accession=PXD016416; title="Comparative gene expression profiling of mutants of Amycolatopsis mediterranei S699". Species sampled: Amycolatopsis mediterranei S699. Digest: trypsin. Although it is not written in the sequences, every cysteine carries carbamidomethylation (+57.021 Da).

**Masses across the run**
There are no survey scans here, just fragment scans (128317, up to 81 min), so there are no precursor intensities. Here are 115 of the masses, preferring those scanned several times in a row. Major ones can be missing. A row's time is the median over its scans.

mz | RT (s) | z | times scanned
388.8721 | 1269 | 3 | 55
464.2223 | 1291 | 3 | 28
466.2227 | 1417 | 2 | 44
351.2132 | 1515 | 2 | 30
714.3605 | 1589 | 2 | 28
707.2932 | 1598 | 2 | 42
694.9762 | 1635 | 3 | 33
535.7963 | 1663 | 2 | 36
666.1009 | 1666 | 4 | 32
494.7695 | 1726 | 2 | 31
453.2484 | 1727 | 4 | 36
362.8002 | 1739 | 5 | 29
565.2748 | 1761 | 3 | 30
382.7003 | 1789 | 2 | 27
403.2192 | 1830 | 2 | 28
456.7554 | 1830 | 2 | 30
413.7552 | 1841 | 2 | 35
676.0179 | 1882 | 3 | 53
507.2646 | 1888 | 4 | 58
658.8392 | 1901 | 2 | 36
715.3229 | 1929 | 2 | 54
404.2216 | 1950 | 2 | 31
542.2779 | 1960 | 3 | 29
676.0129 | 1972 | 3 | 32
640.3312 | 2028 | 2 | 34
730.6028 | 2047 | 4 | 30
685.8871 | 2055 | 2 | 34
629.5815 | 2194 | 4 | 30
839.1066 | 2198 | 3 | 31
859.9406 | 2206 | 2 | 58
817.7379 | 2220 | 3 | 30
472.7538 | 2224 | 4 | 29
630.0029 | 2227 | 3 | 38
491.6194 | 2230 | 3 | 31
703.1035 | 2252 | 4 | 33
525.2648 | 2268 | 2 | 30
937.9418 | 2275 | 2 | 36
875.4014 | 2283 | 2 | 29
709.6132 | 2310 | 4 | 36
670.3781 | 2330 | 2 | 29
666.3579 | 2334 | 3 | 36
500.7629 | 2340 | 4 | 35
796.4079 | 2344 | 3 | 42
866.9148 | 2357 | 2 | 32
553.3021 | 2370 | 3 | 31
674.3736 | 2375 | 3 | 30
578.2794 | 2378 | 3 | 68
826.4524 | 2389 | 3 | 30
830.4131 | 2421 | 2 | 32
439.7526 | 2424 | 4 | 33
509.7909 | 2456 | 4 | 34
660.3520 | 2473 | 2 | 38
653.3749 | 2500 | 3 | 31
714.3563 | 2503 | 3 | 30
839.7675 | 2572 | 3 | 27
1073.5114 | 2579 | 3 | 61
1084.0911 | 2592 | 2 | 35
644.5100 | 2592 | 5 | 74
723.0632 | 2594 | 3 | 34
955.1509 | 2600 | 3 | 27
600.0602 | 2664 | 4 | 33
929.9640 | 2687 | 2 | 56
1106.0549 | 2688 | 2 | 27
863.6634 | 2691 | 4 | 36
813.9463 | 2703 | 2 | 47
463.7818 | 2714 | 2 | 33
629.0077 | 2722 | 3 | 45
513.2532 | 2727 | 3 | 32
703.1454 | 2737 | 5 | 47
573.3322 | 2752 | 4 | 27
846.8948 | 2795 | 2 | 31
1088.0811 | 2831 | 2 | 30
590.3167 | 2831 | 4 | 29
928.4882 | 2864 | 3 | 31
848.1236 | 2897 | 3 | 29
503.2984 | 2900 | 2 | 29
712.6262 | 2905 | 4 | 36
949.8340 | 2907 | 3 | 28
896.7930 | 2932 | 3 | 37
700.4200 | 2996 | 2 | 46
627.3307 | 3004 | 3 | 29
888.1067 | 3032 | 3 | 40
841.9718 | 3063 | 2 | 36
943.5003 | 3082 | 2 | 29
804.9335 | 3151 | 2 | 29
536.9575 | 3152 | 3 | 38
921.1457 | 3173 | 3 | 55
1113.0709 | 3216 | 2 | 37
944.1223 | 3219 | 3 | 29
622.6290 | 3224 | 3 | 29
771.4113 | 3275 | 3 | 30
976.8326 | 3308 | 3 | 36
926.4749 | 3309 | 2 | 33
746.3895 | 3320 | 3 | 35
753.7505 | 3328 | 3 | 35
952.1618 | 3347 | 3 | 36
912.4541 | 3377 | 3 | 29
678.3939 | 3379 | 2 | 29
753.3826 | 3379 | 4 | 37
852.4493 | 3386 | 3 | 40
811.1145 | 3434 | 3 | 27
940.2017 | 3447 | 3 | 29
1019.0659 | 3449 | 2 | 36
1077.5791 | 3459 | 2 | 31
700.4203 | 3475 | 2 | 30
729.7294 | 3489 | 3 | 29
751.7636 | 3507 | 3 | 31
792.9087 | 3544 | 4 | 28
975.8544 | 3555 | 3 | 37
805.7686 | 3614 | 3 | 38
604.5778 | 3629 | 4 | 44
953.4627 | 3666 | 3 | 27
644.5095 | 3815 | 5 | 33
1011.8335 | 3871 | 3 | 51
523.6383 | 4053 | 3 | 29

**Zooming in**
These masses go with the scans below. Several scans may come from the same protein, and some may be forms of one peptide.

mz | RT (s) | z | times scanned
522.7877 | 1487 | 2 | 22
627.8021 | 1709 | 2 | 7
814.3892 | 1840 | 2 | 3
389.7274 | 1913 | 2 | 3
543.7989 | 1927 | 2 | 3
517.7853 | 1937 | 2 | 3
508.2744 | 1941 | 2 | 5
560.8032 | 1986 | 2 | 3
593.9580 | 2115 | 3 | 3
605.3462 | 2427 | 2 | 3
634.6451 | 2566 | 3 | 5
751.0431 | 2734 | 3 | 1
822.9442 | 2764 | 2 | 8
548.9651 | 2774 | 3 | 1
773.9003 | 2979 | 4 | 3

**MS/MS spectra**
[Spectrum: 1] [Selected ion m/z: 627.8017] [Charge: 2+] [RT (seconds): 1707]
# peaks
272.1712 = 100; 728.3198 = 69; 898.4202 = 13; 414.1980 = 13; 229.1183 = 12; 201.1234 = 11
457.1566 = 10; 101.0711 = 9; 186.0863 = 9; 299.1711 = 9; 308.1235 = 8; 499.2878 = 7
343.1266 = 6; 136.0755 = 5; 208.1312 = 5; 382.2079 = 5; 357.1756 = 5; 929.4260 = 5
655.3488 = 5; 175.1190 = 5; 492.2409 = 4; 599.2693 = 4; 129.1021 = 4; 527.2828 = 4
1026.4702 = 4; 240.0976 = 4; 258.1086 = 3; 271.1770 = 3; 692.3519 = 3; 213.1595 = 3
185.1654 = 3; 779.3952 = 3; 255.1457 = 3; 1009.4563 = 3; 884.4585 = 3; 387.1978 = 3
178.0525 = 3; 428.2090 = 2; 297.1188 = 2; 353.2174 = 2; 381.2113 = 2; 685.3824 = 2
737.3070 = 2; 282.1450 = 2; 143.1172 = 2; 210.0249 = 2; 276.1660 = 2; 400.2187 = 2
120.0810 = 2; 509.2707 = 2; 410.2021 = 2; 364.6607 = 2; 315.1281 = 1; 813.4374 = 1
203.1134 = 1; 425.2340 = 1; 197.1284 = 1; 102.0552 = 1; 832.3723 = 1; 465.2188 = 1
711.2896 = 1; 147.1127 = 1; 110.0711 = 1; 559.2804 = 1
Best match: VEQGIPEDDPR 99%
Explained peaks: Q immonium 101.0711, E immonium 102.0552, y1 175.1190, QG internal 186.0863, a2 201.1234, b2 229.1183, EQ-H2O internal 240.0976, y2-NH3 255.1457, EQ internal 258.1086, y2 272.1712, EQG-H2O internal 297.1188, QGI internal 299.1711, EQG internal 315.1281, b3 357.1756, y6++ 364.6607, y3 387.1978, b4 414.1980, PEDD internal 457.1566, a5 499.2878, b5-H2O 509.2707, b5 527.2828, y6-NH3 711.2896, y6 728.3198, y8 898.4202, y9-NH3 1009.4563, y9 1026.4702

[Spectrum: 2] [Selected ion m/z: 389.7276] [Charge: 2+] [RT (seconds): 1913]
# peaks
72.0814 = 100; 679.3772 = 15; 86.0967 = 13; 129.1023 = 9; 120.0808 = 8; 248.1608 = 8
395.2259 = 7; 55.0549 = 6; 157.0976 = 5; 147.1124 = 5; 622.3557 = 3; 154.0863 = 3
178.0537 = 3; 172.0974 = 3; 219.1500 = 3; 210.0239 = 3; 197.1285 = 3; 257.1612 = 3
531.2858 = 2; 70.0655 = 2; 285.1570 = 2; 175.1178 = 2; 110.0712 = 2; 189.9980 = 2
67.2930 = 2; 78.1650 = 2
Best match: VGGGIFTK 99%
Explained peaks: V immonium 72.0814, L/I immonium 86.0967, F immonium 120.0808, a2 129.1023, y1 147.1124, b2 157.0976, y2 248.1608, GGGI internal 285.1570, y3 395.2259, b6 531.2858, y6 622.3557, y7 679.3772

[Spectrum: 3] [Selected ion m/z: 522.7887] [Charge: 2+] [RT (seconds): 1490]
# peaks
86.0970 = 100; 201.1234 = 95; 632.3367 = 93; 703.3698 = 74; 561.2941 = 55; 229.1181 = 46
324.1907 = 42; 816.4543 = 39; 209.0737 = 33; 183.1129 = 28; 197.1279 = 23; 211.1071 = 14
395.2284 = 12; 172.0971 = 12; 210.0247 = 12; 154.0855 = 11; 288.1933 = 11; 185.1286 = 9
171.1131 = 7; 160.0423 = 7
Best match: EVLAAGQGTAK 90%
Explained peaks: L/I immonium 86.0970, LA internal 185.1286, a2 201.1234, b2-H2O 211.1071, b2 229.1181, b3-H2O 324.1907, b4-H2O 395.2284, y6 561.2941, y7 632.3367, y8 703.3698, y9 816.4543

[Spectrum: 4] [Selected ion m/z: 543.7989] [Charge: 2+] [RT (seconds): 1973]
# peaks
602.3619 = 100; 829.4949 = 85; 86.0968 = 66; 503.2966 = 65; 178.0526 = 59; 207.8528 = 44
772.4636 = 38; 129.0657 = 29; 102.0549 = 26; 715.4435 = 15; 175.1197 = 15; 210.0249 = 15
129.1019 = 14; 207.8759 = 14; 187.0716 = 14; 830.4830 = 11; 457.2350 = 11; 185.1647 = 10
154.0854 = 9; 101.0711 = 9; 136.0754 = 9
Best match: AGEGGLVTINR 99%
Explained peaks: L/I immonium 86.0968, a2 101.0711, E immonium 102.0549, b2 129.0657, y1 175.1197, GE internal 187.0716, y4 503.2966, y5 602.3619, y6 715.4435, y7 772.4636, y8 829.4949

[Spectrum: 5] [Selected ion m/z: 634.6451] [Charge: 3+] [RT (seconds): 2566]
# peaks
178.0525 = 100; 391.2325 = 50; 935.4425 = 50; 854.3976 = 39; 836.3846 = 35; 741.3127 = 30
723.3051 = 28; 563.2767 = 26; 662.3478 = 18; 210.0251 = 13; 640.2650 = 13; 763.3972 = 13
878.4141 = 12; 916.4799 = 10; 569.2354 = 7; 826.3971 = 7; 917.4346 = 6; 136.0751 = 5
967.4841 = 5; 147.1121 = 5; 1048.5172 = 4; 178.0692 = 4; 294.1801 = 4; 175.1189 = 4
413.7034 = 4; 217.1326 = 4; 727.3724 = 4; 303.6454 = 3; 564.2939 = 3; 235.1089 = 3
Best match: GSSAHEATIIGDTVGDPFK 99%
Explained peaks: y1 147.1121, y2 294.1801, y3 391.2325, y5 563.2767, b7 640.2650, y6 662.3478, b8-H2O 723.3051, b8 741.3127, y7 763.3972, a9 826.3971, b9-H2O 836.3846, b9 854.3976, y8 878.4141, y9-H2O 917.4346, y9 935.4425, b10 967.4841, y10 1048.5172

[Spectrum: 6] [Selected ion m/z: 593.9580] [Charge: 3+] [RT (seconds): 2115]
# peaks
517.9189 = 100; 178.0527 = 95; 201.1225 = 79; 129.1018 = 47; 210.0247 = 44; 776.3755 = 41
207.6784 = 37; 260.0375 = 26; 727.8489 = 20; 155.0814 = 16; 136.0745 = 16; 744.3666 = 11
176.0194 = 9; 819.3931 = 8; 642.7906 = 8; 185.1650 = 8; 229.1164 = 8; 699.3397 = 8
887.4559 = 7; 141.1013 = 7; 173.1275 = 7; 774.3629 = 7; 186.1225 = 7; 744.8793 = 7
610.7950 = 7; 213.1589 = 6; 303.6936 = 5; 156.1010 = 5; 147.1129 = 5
Best match: DIPGIM[Oxidation]EGTTRPEYGK 90%
Explained peaks: y1-H2O 129.1018, Y immonium 136.0745, y1 147.1129, y2-H2O 186.1225, a2 201.1225, b2 229.1164, y14+++ 517.9189, y11-CH4SO++ 610.7950, y11++ 642.7906, y12++ 699.3397, y13++ 727.8489, y14++ 776.3755

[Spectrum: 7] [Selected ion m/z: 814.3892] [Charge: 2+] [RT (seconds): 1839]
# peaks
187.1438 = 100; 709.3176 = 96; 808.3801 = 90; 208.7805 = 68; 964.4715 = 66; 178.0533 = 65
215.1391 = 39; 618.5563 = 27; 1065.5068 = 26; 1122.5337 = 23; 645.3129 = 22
Best match: TLSGM[Oxidation]GTGVVTGM[Oxidation]DAAK 90%
Explained peaks: a2 187.1438, b2 215.1391, y7-CH4SO 645.3129, y7 709.3176, y8 808.3801, y10 964.4715, y11 1065.5068, y12 1122.5337

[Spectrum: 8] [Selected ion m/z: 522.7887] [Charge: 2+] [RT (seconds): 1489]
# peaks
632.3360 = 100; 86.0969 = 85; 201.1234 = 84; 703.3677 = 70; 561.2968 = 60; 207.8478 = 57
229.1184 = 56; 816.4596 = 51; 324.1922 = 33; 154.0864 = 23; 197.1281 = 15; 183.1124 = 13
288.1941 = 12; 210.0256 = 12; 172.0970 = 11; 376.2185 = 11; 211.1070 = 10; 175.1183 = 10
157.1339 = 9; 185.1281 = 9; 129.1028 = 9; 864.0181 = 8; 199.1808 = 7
Same precursor as scan 3 and at about the same time. Shared peaks include that scan's b2, y6, y7, y8 and y9.
Best match: EVLAAGQGTAK 99%
Explained peaks: L/I immonium 86.0969, y1-H2O 129.1028, LA-CO internal 157.1339, LA internal 185.1281, a2 201.1234, b2-H2O 211.1070, b2 229.1184, b3-H2O 324.1922, y4 376.2185, y6 561.2968, y7 632.3360, y8 703.3677, y9 816.4596

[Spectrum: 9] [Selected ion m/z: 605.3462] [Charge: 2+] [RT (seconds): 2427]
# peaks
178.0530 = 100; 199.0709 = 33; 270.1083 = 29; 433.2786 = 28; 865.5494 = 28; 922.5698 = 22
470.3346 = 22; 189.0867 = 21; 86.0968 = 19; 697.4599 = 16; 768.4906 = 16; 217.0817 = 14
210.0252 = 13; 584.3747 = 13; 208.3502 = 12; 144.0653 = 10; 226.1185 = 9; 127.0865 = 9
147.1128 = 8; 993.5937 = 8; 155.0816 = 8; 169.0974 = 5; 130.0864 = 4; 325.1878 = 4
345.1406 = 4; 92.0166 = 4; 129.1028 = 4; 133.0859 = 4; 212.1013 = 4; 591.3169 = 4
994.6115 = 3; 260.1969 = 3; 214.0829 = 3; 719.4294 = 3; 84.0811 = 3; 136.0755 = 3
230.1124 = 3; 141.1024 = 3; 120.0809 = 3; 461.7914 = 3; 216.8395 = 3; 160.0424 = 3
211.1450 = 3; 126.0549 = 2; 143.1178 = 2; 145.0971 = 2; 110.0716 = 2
Best match: DTAGPAINPLIK 99%
Explained peaks: K-NH3 immonium 84.0811, L/I immonium 86.0968, GP-CO internal 127.0865, y1-H2O 129.1028, y1-NH3 130.0864, PA-CO internal 141.1024, y1 147.1128, GP internal 155.0816, PA internal 169.0974, a2 189.0867, b2-H2O 199.0709, PL internal 211.1450, NP internal 212.1013, b2 217.0817, AGP internal 226.1185, TAG internal 230.1124, y2 260.1969, b3-H2O 270.1083, INP internal 325.1878, b4 345.1406, y8++ 433.2786, y9++ 461.7914, y4 470.3346, y5 584.3747, y6 697.4599, y7 768.4906, y8 865.5494, y9 922.5698

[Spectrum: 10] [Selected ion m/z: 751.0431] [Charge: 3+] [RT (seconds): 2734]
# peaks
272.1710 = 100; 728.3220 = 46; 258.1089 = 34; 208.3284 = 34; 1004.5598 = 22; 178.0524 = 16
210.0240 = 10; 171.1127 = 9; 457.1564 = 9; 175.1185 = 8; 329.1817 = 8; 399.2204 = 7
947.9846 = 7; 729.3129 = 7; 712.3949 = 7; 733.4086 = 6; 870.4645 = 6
Compared with scan 1, this peptide measures about 996.52 Da heavier. The peaks in common include that scan's y1, y2 and y6.
Best match: AADVGADLVGKVEQGIPEDDPR 60%
Explained peaks: GI internal 171.1127, y1 175.1185, b3 258.1089, y2 272.1710, PEDD internal 457.1564, y6 728.3220, y18++ 947.9846

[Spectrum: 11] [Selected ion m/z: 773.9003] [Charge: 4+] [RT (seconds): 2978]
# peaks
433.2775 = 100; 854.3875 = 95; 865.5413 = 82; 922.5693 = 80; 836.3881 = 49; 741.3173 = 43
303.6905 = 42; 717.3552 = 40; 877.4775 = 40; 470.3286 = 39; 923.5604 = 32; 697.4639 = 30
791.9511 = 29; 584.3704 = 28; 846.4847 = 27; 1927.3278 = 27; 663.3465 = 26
Against scan 9, this peptide measures about 1882.89 Da heavier. Shared peaks include that scan's y4, y5, y6, y8, y8++ and y9.
Best match: GSSAHEATIIGDTVGDPFKDTAGPAINPLIK 90%
Explained peaks: y8++ 433.2775, y4 470.3286, y5 584.3704, y6 697.4639, b8 741.3173, b9-H2O 836.3881, b9 854.3875, y8 865.5413, y17++ 877.4775, y9 922.5693

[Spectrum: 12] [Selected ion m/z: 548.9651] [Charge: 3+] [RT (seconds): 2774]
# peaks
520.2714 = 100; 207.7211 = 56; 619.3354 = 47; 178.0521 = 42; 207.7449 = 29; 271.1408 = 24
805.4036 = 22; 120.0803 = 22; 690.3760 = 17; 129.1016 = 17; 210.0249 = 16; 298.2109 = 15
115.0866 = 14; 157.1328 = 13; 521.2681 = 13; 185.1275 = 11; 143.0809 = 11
Best match: AAQILTELDAVGNTTK 90%
Explained peaks: a2 115.0866, y1-H2O 129.1016, b2 143.0809, b3 271.1408, y5 520.2714, y6 619.3354, y7 690.3760, y8 805.4036

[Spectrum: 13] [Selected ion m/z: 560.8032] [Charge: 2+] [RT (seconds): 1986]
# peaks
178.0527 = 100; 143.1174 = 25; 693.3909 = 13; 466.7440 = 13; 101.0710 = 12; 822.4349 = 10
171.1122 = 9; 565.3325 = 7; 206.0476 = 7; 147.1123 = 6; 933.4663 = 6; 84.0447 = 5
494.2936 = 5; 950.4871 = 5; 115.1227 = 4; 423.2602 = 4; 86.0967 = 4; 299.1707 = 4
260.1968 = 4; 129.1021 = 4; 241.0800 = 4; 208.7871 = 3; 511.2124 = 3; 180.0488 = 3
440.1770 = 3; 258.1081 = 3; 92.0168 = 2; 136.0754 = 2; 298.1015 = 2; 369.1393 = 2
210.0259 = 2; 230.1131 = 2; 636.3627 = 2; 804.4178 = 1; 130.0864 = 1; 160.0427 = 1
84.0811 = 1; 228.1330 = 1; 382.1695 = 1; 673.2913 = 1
Best match: AVQEGAAAYLK 99%
Explained peaks: E-H2O immonium 84.0447, K-NH3 immonium 84.0811, L/I immonium 86.0967, Q immonium 101.0710, y1-H2O 129.1021, y1-NH3 130.0864, Y immonium 136.0754, a2 143.1174, y1 147.1123, b2 171.1122, VQ internal 228.1330, QE-CO internal 230.1131, QE internal 258.1081, y2 260.1968, b3 299.1707, y3 423.2602, y9-H2O++ 466.7440, y4 494.2936, y5 565.3325, y6 636.3627, y7 693.3909, y8-H2O 804.4178, y8 822.4349, y9-NH3 933.4663, y9 950.4871

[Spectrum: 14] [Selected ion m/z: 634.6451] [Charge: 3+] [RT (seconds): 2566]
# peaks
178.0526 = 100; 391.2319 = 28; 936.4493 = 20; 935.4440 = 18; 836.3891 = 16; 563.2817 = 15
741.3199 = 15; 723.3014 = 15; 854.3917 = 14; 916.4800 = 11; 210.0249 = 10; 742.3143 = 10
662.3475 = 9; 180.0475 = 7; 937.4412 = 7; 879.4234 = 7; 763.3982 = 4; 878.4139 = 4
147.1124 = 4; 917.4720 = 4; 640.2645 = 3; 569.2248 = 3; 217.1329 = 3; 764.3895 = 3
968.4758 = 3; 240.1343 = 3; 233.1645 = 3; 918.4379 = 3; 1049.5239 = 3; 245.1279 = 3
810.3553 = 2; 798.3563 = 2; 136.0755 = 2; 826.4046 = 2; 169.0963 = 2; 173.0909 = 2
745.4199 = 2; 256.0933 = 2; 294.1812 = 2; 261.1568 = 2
The same precursor as scan 5 and at about the same time. Shared peaks include that scan's y1, y2, y3, y5, y6, y7, y8 and y9.
Best match: GSSAHEATIIGDTVGDPFK 99%
Explained peaks: y1 147.1124, AT internal 173.0909, PF-CO internal 217.1329, PF internal 245.1279, y2 294.1812, y3 391.2319, y5 563.2817, b6 569.2248, b7 640.2645, y6 662.3475, b8-H2O 723.3014, b8 741.3199, y7 763.3982, a9 826.4046, b9-H2O 836.3891, b9 854.3917, y8 878.4139, y17++ 879.4234, y9-NH3 918.4379, y9 935.4440, y9 iso1 936.4493

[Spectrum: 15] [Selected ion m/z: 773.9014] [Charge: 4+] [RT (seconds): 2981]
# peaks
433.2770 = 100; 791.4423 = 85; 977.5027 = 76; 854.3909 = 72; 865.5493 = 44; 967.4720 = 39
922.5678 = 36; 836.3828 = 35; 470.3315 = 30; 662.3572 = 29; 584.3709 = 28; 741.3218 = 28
The same precursor as scan 11 and at about the same time. Shared peaks include scan 11's b8, b9, y4, y5, y8, y8++ and y9.
Best match: GSSAHEATIIGDTVGDPFKDTAGPAINPLIK 90%
Explained peaks: y8++ 433.2770, y4 470.3315, y5 584.3709, b8 741.3218, y15++ 791.4423, b9-H2O 836.3828, b9 854.3909, y8 865.5493, y9 922.5678, b10 967.4720

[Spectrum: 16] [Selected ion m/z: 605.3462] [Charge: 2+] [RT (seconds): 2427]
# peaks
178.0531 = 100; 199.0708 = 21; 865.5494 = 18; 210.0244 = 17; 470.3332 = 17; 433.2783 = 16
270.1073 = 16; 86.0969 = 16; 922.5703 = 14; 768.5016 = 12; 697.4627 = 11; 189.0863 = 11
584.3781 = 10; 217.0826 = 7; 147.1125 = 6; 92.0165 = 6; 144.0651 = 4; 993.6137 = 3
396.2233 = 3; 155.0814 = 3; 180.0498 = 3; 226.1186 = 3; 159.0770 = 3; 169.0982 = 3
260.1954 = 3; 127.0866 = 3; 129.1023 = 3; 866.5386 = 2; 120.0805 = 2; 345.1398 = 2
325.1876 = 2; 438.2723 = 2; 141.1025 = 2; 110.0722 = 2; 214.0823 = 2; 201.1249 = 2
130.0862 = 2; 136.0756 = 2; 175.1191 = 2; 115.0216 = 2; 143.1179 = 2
Same precursor as scan 9 and at about the same time. The peaks in common include scan 9's y2, y4, y5, y6, y7, y8, y8++ and y9.
Best match: DTAGPAINPLIK 99%
Explained peaks: L/I immonium 86.0969, GP-CO internal 127.0866, y1-H2O 129.1023, y1-NH3 130.0862, PA-CO internal 141.1025, y1 147.1125, GP internal 155.0814, PA internal 169.0982, a2 189.0863, b2-H2O 199.0708, b2 217.0826, AGP internal 226.1186, y2 260.1954, b3-H2O 270.1073, INP internal 325.1876, b4 345.1398, PAIN internal 396.2233, y8++ 433.2783, INPL internal 438.2723, y4 470.3332, y5 584.3781, y6 697.4627, y7 768.5016, y8 865.5494, y9 922.5703, y10 993.6137

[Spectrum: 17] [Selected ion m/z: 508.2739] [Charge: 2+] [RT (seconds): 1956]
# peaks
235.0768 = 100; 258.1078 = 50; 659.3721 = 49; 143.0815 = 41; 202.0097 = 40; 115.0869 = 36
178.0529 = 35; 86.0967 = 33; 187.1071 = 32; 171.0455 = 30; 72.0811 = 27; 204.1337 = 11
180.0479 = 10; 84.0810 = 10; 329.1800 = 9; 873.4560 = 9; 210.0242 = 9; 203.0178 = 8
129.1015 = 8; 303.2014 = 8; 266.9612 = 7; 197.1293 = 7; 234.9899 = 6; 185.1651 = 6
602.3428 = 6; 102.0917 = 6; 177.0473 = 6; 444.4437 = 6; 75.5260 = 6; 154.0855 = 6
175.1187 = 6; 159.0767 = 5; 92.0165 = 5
Best match: AADVGADLVGK 99%
Explained peaks: V immonium 72.0811, K-NH3 immonium 84.0810, L/I immonium 86.0967, a2 115.0869, y1-H2O 129.1015, b2 143.0815, y2-NH3 187.1071, y2 204.1337, b3 258.1078, y3 303.2014, y6 602.3428, y7 659.3721, y9 873.4560

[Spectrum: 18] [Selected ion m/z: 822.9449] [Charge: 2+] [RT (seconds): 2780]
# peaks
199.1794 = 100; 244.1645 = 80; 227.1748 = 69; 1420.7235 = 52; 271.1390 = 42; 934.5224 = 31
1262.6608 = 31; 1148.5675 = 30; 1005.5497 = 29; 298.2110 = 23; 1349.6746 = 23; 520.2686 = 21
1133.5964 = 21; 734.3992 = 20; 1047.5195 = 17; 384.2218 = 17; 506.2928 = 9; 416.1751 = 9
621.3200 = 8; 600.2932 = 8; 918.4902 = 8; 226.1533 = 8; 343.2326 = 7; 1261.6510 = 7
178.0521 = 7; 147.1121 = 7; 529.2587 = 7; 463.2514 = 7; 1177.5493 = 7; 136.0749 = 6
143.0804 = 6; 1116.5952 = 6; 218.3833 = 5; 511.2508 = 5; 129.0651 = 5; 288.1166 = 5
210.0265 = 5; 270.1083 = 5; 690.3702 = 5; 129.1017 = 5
Same neutral mass as scan 12, in a different charge state and at about the same time. The peaks in common include scan 12's b2, b3, y5 and y7.
Best match: AAQILTELDAVGNTTK 99%
Explained peaks: y1-H2O 129.1017, b2 143.0804, y1 147.1121, b3 271.1390, b4 384.2218, y4 463.2514, y5 520.2686, y7 690.3702, y9 918.4902, y10 1047.5195, y11 1148.5675, y12 1261.6510

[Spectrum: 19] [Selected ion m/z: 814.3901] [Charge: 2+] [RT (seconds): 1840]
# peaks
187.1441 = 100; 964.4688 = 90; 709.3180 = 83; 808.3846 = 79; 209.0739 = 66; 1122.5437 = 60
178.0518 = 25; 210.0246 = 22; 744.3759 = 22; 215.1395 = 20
The same precursor as scan 7 and at about the same time. The peaks in common include scan 7's b2, y7, y8, y10 and y12.
Best match: TLSGM[Oxidation]GTGVVTGM[Oxidation]DAAK 90%
Explained peaks: a2 187.1441, b2 215.1395, y7 709.3180, y8 808.3846, y10 964.4688, y12 1122.5437

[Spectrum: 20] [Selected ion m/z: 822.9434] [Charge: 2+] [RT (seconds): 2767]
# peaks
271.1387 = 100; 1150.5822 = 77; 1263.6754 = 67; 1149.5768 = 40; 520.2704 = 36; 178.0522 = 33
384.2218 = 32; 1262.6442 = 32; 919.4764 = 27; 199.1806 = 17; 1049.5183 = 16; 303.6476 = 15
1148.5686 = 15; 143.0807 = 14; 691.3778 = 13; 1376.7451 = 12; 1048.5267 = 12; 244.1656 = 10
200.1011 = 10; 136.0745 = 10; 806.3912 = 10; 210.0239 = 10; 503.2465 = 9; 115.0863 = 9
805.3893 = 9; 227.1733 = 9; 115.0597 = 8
Same neutral mass as scan 12, in a different charge state and at about the same time. The peaks in common include scan 12's b2, b3 and y5.
Best match: AAQILTELDAVGNTTK 90%
Explained peaks: a2 115.0863, b2 143.0807, b3 271.1387, b4 384.2218, y5-NH3 503.2465, y5 520.2704, y11 1148.5686

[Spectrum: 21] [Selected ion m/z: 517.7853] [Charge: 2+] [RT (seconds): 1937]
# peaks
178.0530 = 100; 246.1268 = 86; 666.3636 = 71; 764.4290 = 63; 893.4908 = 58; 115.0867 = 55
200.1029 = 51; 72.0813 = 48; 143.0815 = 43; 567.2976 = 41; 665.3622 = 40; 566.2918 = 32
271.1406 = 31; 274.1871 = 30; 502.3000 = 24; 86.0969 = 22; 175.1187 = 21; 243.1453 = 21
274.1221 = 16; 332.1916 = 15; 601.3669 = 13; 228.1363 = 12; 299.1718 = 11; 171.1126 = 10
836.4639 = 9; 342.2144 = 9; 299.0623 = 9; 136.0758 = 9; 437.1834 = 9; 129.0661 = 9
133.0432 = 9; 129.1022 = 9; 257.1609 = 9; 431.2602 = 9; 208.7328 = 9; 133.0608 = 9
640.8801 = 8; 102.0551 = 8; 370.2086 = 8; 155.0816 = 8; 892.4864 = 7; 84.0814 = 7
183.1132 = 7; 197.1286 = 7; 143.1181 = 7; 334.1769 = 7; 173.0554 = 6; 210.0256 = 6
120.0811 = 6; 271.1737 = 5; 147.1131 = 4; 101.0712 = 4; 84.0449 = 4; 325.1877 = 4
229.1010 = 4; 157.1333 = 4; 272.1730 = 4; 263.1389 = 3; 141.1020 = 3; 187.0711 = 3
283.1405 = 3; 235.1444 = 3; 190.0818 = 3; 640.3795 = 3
Best match: AAGAVVYEVR 99%
Explained peaks: V immonium 72.0813, E-H2O immonium 84.0449, E immonium 102.0551, a2 115.0867, Y immonium 136.0758, b2 143.0815, y1 175.1187, b3 200.1029, GAV internal 228.1363, a4 243.1453, y2-NH3 257.1609, b4 271.1406, y2 274.1871, AGAV internal 299.1718, a5 342.2144, b5 370.2086, y4 566.2918, y5 665.3622, y6 764.4290, y8 892.4864

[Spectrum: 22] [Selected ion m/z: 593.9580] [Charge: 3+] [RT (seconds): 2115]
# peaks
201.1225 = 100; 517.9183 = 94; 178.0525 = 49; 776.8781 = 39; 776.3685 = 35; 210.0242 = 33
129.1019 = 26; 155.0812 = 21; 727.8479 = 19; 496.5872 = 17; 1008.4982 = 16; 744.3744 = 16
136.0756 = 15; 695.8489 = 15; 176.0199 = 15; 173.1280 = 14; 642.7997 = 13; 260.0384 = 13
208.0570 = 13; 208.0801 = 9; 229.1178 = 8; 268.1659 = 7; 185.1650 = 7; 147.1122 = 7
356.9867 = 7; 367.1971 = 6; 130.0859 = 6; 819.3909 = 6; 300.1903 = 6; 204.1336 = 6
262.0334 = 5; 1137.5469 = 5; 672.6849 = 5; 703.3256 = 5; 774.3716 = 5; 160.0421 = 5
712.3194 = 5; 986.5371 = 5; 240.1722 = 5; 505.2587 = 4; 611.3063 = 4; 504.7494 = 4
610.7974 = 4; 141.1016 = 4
Same precursor as scan 6 and at about the same time. The peaks in common include that scan's b2, y1, y11++, y13++, y14++ and y14+++.
Best match: DIPGIM[Oxidation]EGTTRPEYGK 99%
Explained peaks: y1-H2O 129.1019, y1-NH3 130.0859, Y immonium 136.0756, y1 147.1122, a2 201.1225, y2 204.1336, b2 229.1178, IPG internal 268.1659, y3 367.1971, y9++ 504.7494, y14+++ 517.9183, y11-CH4SO++ 610.7974, y11++ 642.7997, y13-CH4SO++ 695.8489, y13++ 727.8479, y14-CH4SO++ 744.3744, y14++ 776.3685, y9 1008.4982, y10 1137.5469

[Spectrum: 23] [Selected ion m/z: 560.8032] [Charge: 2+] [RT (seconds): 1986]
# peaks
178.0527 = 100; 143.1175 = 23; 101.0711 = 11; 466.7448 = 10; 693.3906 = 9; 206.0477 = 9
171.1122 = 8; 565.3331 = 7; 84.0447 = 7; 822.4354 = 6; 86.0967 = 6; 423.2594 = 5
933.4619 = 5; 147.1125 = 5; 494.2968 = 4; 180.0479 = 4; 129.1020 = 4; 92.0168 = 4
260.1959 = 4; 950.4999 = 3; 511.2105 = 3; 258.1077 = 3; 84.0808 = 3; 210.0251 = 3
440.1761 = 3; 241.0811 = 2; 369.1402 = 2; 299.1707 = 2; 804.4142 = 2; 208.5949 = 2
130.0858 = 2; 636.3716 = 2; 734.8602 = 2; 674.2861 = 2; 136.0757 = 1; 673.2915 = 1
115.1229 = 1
The same precursor as scan 13 and at about the same time. The peaks in common include scan 13's y2, y3, y4, y5, y6, y7, y8 and y9.
Best match: AVQEGAAAYLK 99%
Explained peaks: E-H2O immonium 84.0447, K-NH3 immonium 84.0808, L/I immonium 86.0967, Q immonium 101.0711, y1-H2O 129.1020, y1-NH3 130.0858, Y immonium 136.0757, a2 143.1175, y1 147.1125, b2 171.1122, EGA internal 258.1077, y2 260.1959, b3 299.1707, y3 423.2594, y9-H2O++ 466.7448, y4 494.2968, y5 565.3331, y6 636.3716, y7 693.3906, y8 822.4354, y9-NH3 933.4619, y9 950.4999

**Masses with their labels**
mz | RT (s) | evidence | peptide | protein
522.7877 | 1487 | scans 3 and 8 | EVLAAGQGTAK | hppA
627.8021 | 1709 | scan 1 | VEQGIPEDDPR | hppA
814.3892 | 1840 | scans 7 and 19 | TLSGM[Oxidation]GTGVVTGM[Oxidation]DAAK | hppA
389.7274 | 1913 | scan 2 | VGGGIFTK | hppA
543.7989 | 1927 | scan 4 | AGEGGLVTINR | hppA
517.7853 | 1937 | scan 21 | AAGAVVYEVR | hppA
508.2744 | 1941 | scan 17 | AADVGADLVGK | hppA
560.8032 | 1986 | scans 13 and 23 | AVQEGAAAYLK | hppA
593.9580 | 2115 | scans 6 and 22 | DIPGIM[Oxidation]EGTTRPEYGK | hppA
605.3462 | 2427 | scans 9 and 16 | DTAGPAINPLIK | hppA
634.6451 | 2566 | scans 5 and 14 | GSSAHEATIIGDTVGDPFK | hppA
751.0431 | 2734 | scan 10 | AADVGADLVGKVEQGIPEDDPR (uncertain) | hppA, if the peptide is right
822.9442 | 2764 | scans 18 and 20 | AAQILTELDAVGNTTK | hppA
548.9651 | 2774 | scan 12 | AAQILTELDAVGNTTK | hppA
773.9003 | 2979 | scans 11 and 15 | GSSAHEATIIGDTVGDPFKDTAGPAINPLIK | hppA

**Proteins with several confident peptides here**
- Scans 1, 2, 3, 4, 5, 6, 7, 8, 9, 11, 12, 13, 14, 15, 16, 17, 18, 19, 20, 21, 22 and 23: 13 peptides of K(+)-insensitive pyrophosphate-energized proton pump (hppA, A0A9R0P7C9). These scans cover residues 16-26, 33-43, 170-199, 271-281, 445-460, 489-505, 541-550, 555-570 and 647-677 of its 738 residues. Scan 10 may belong here too.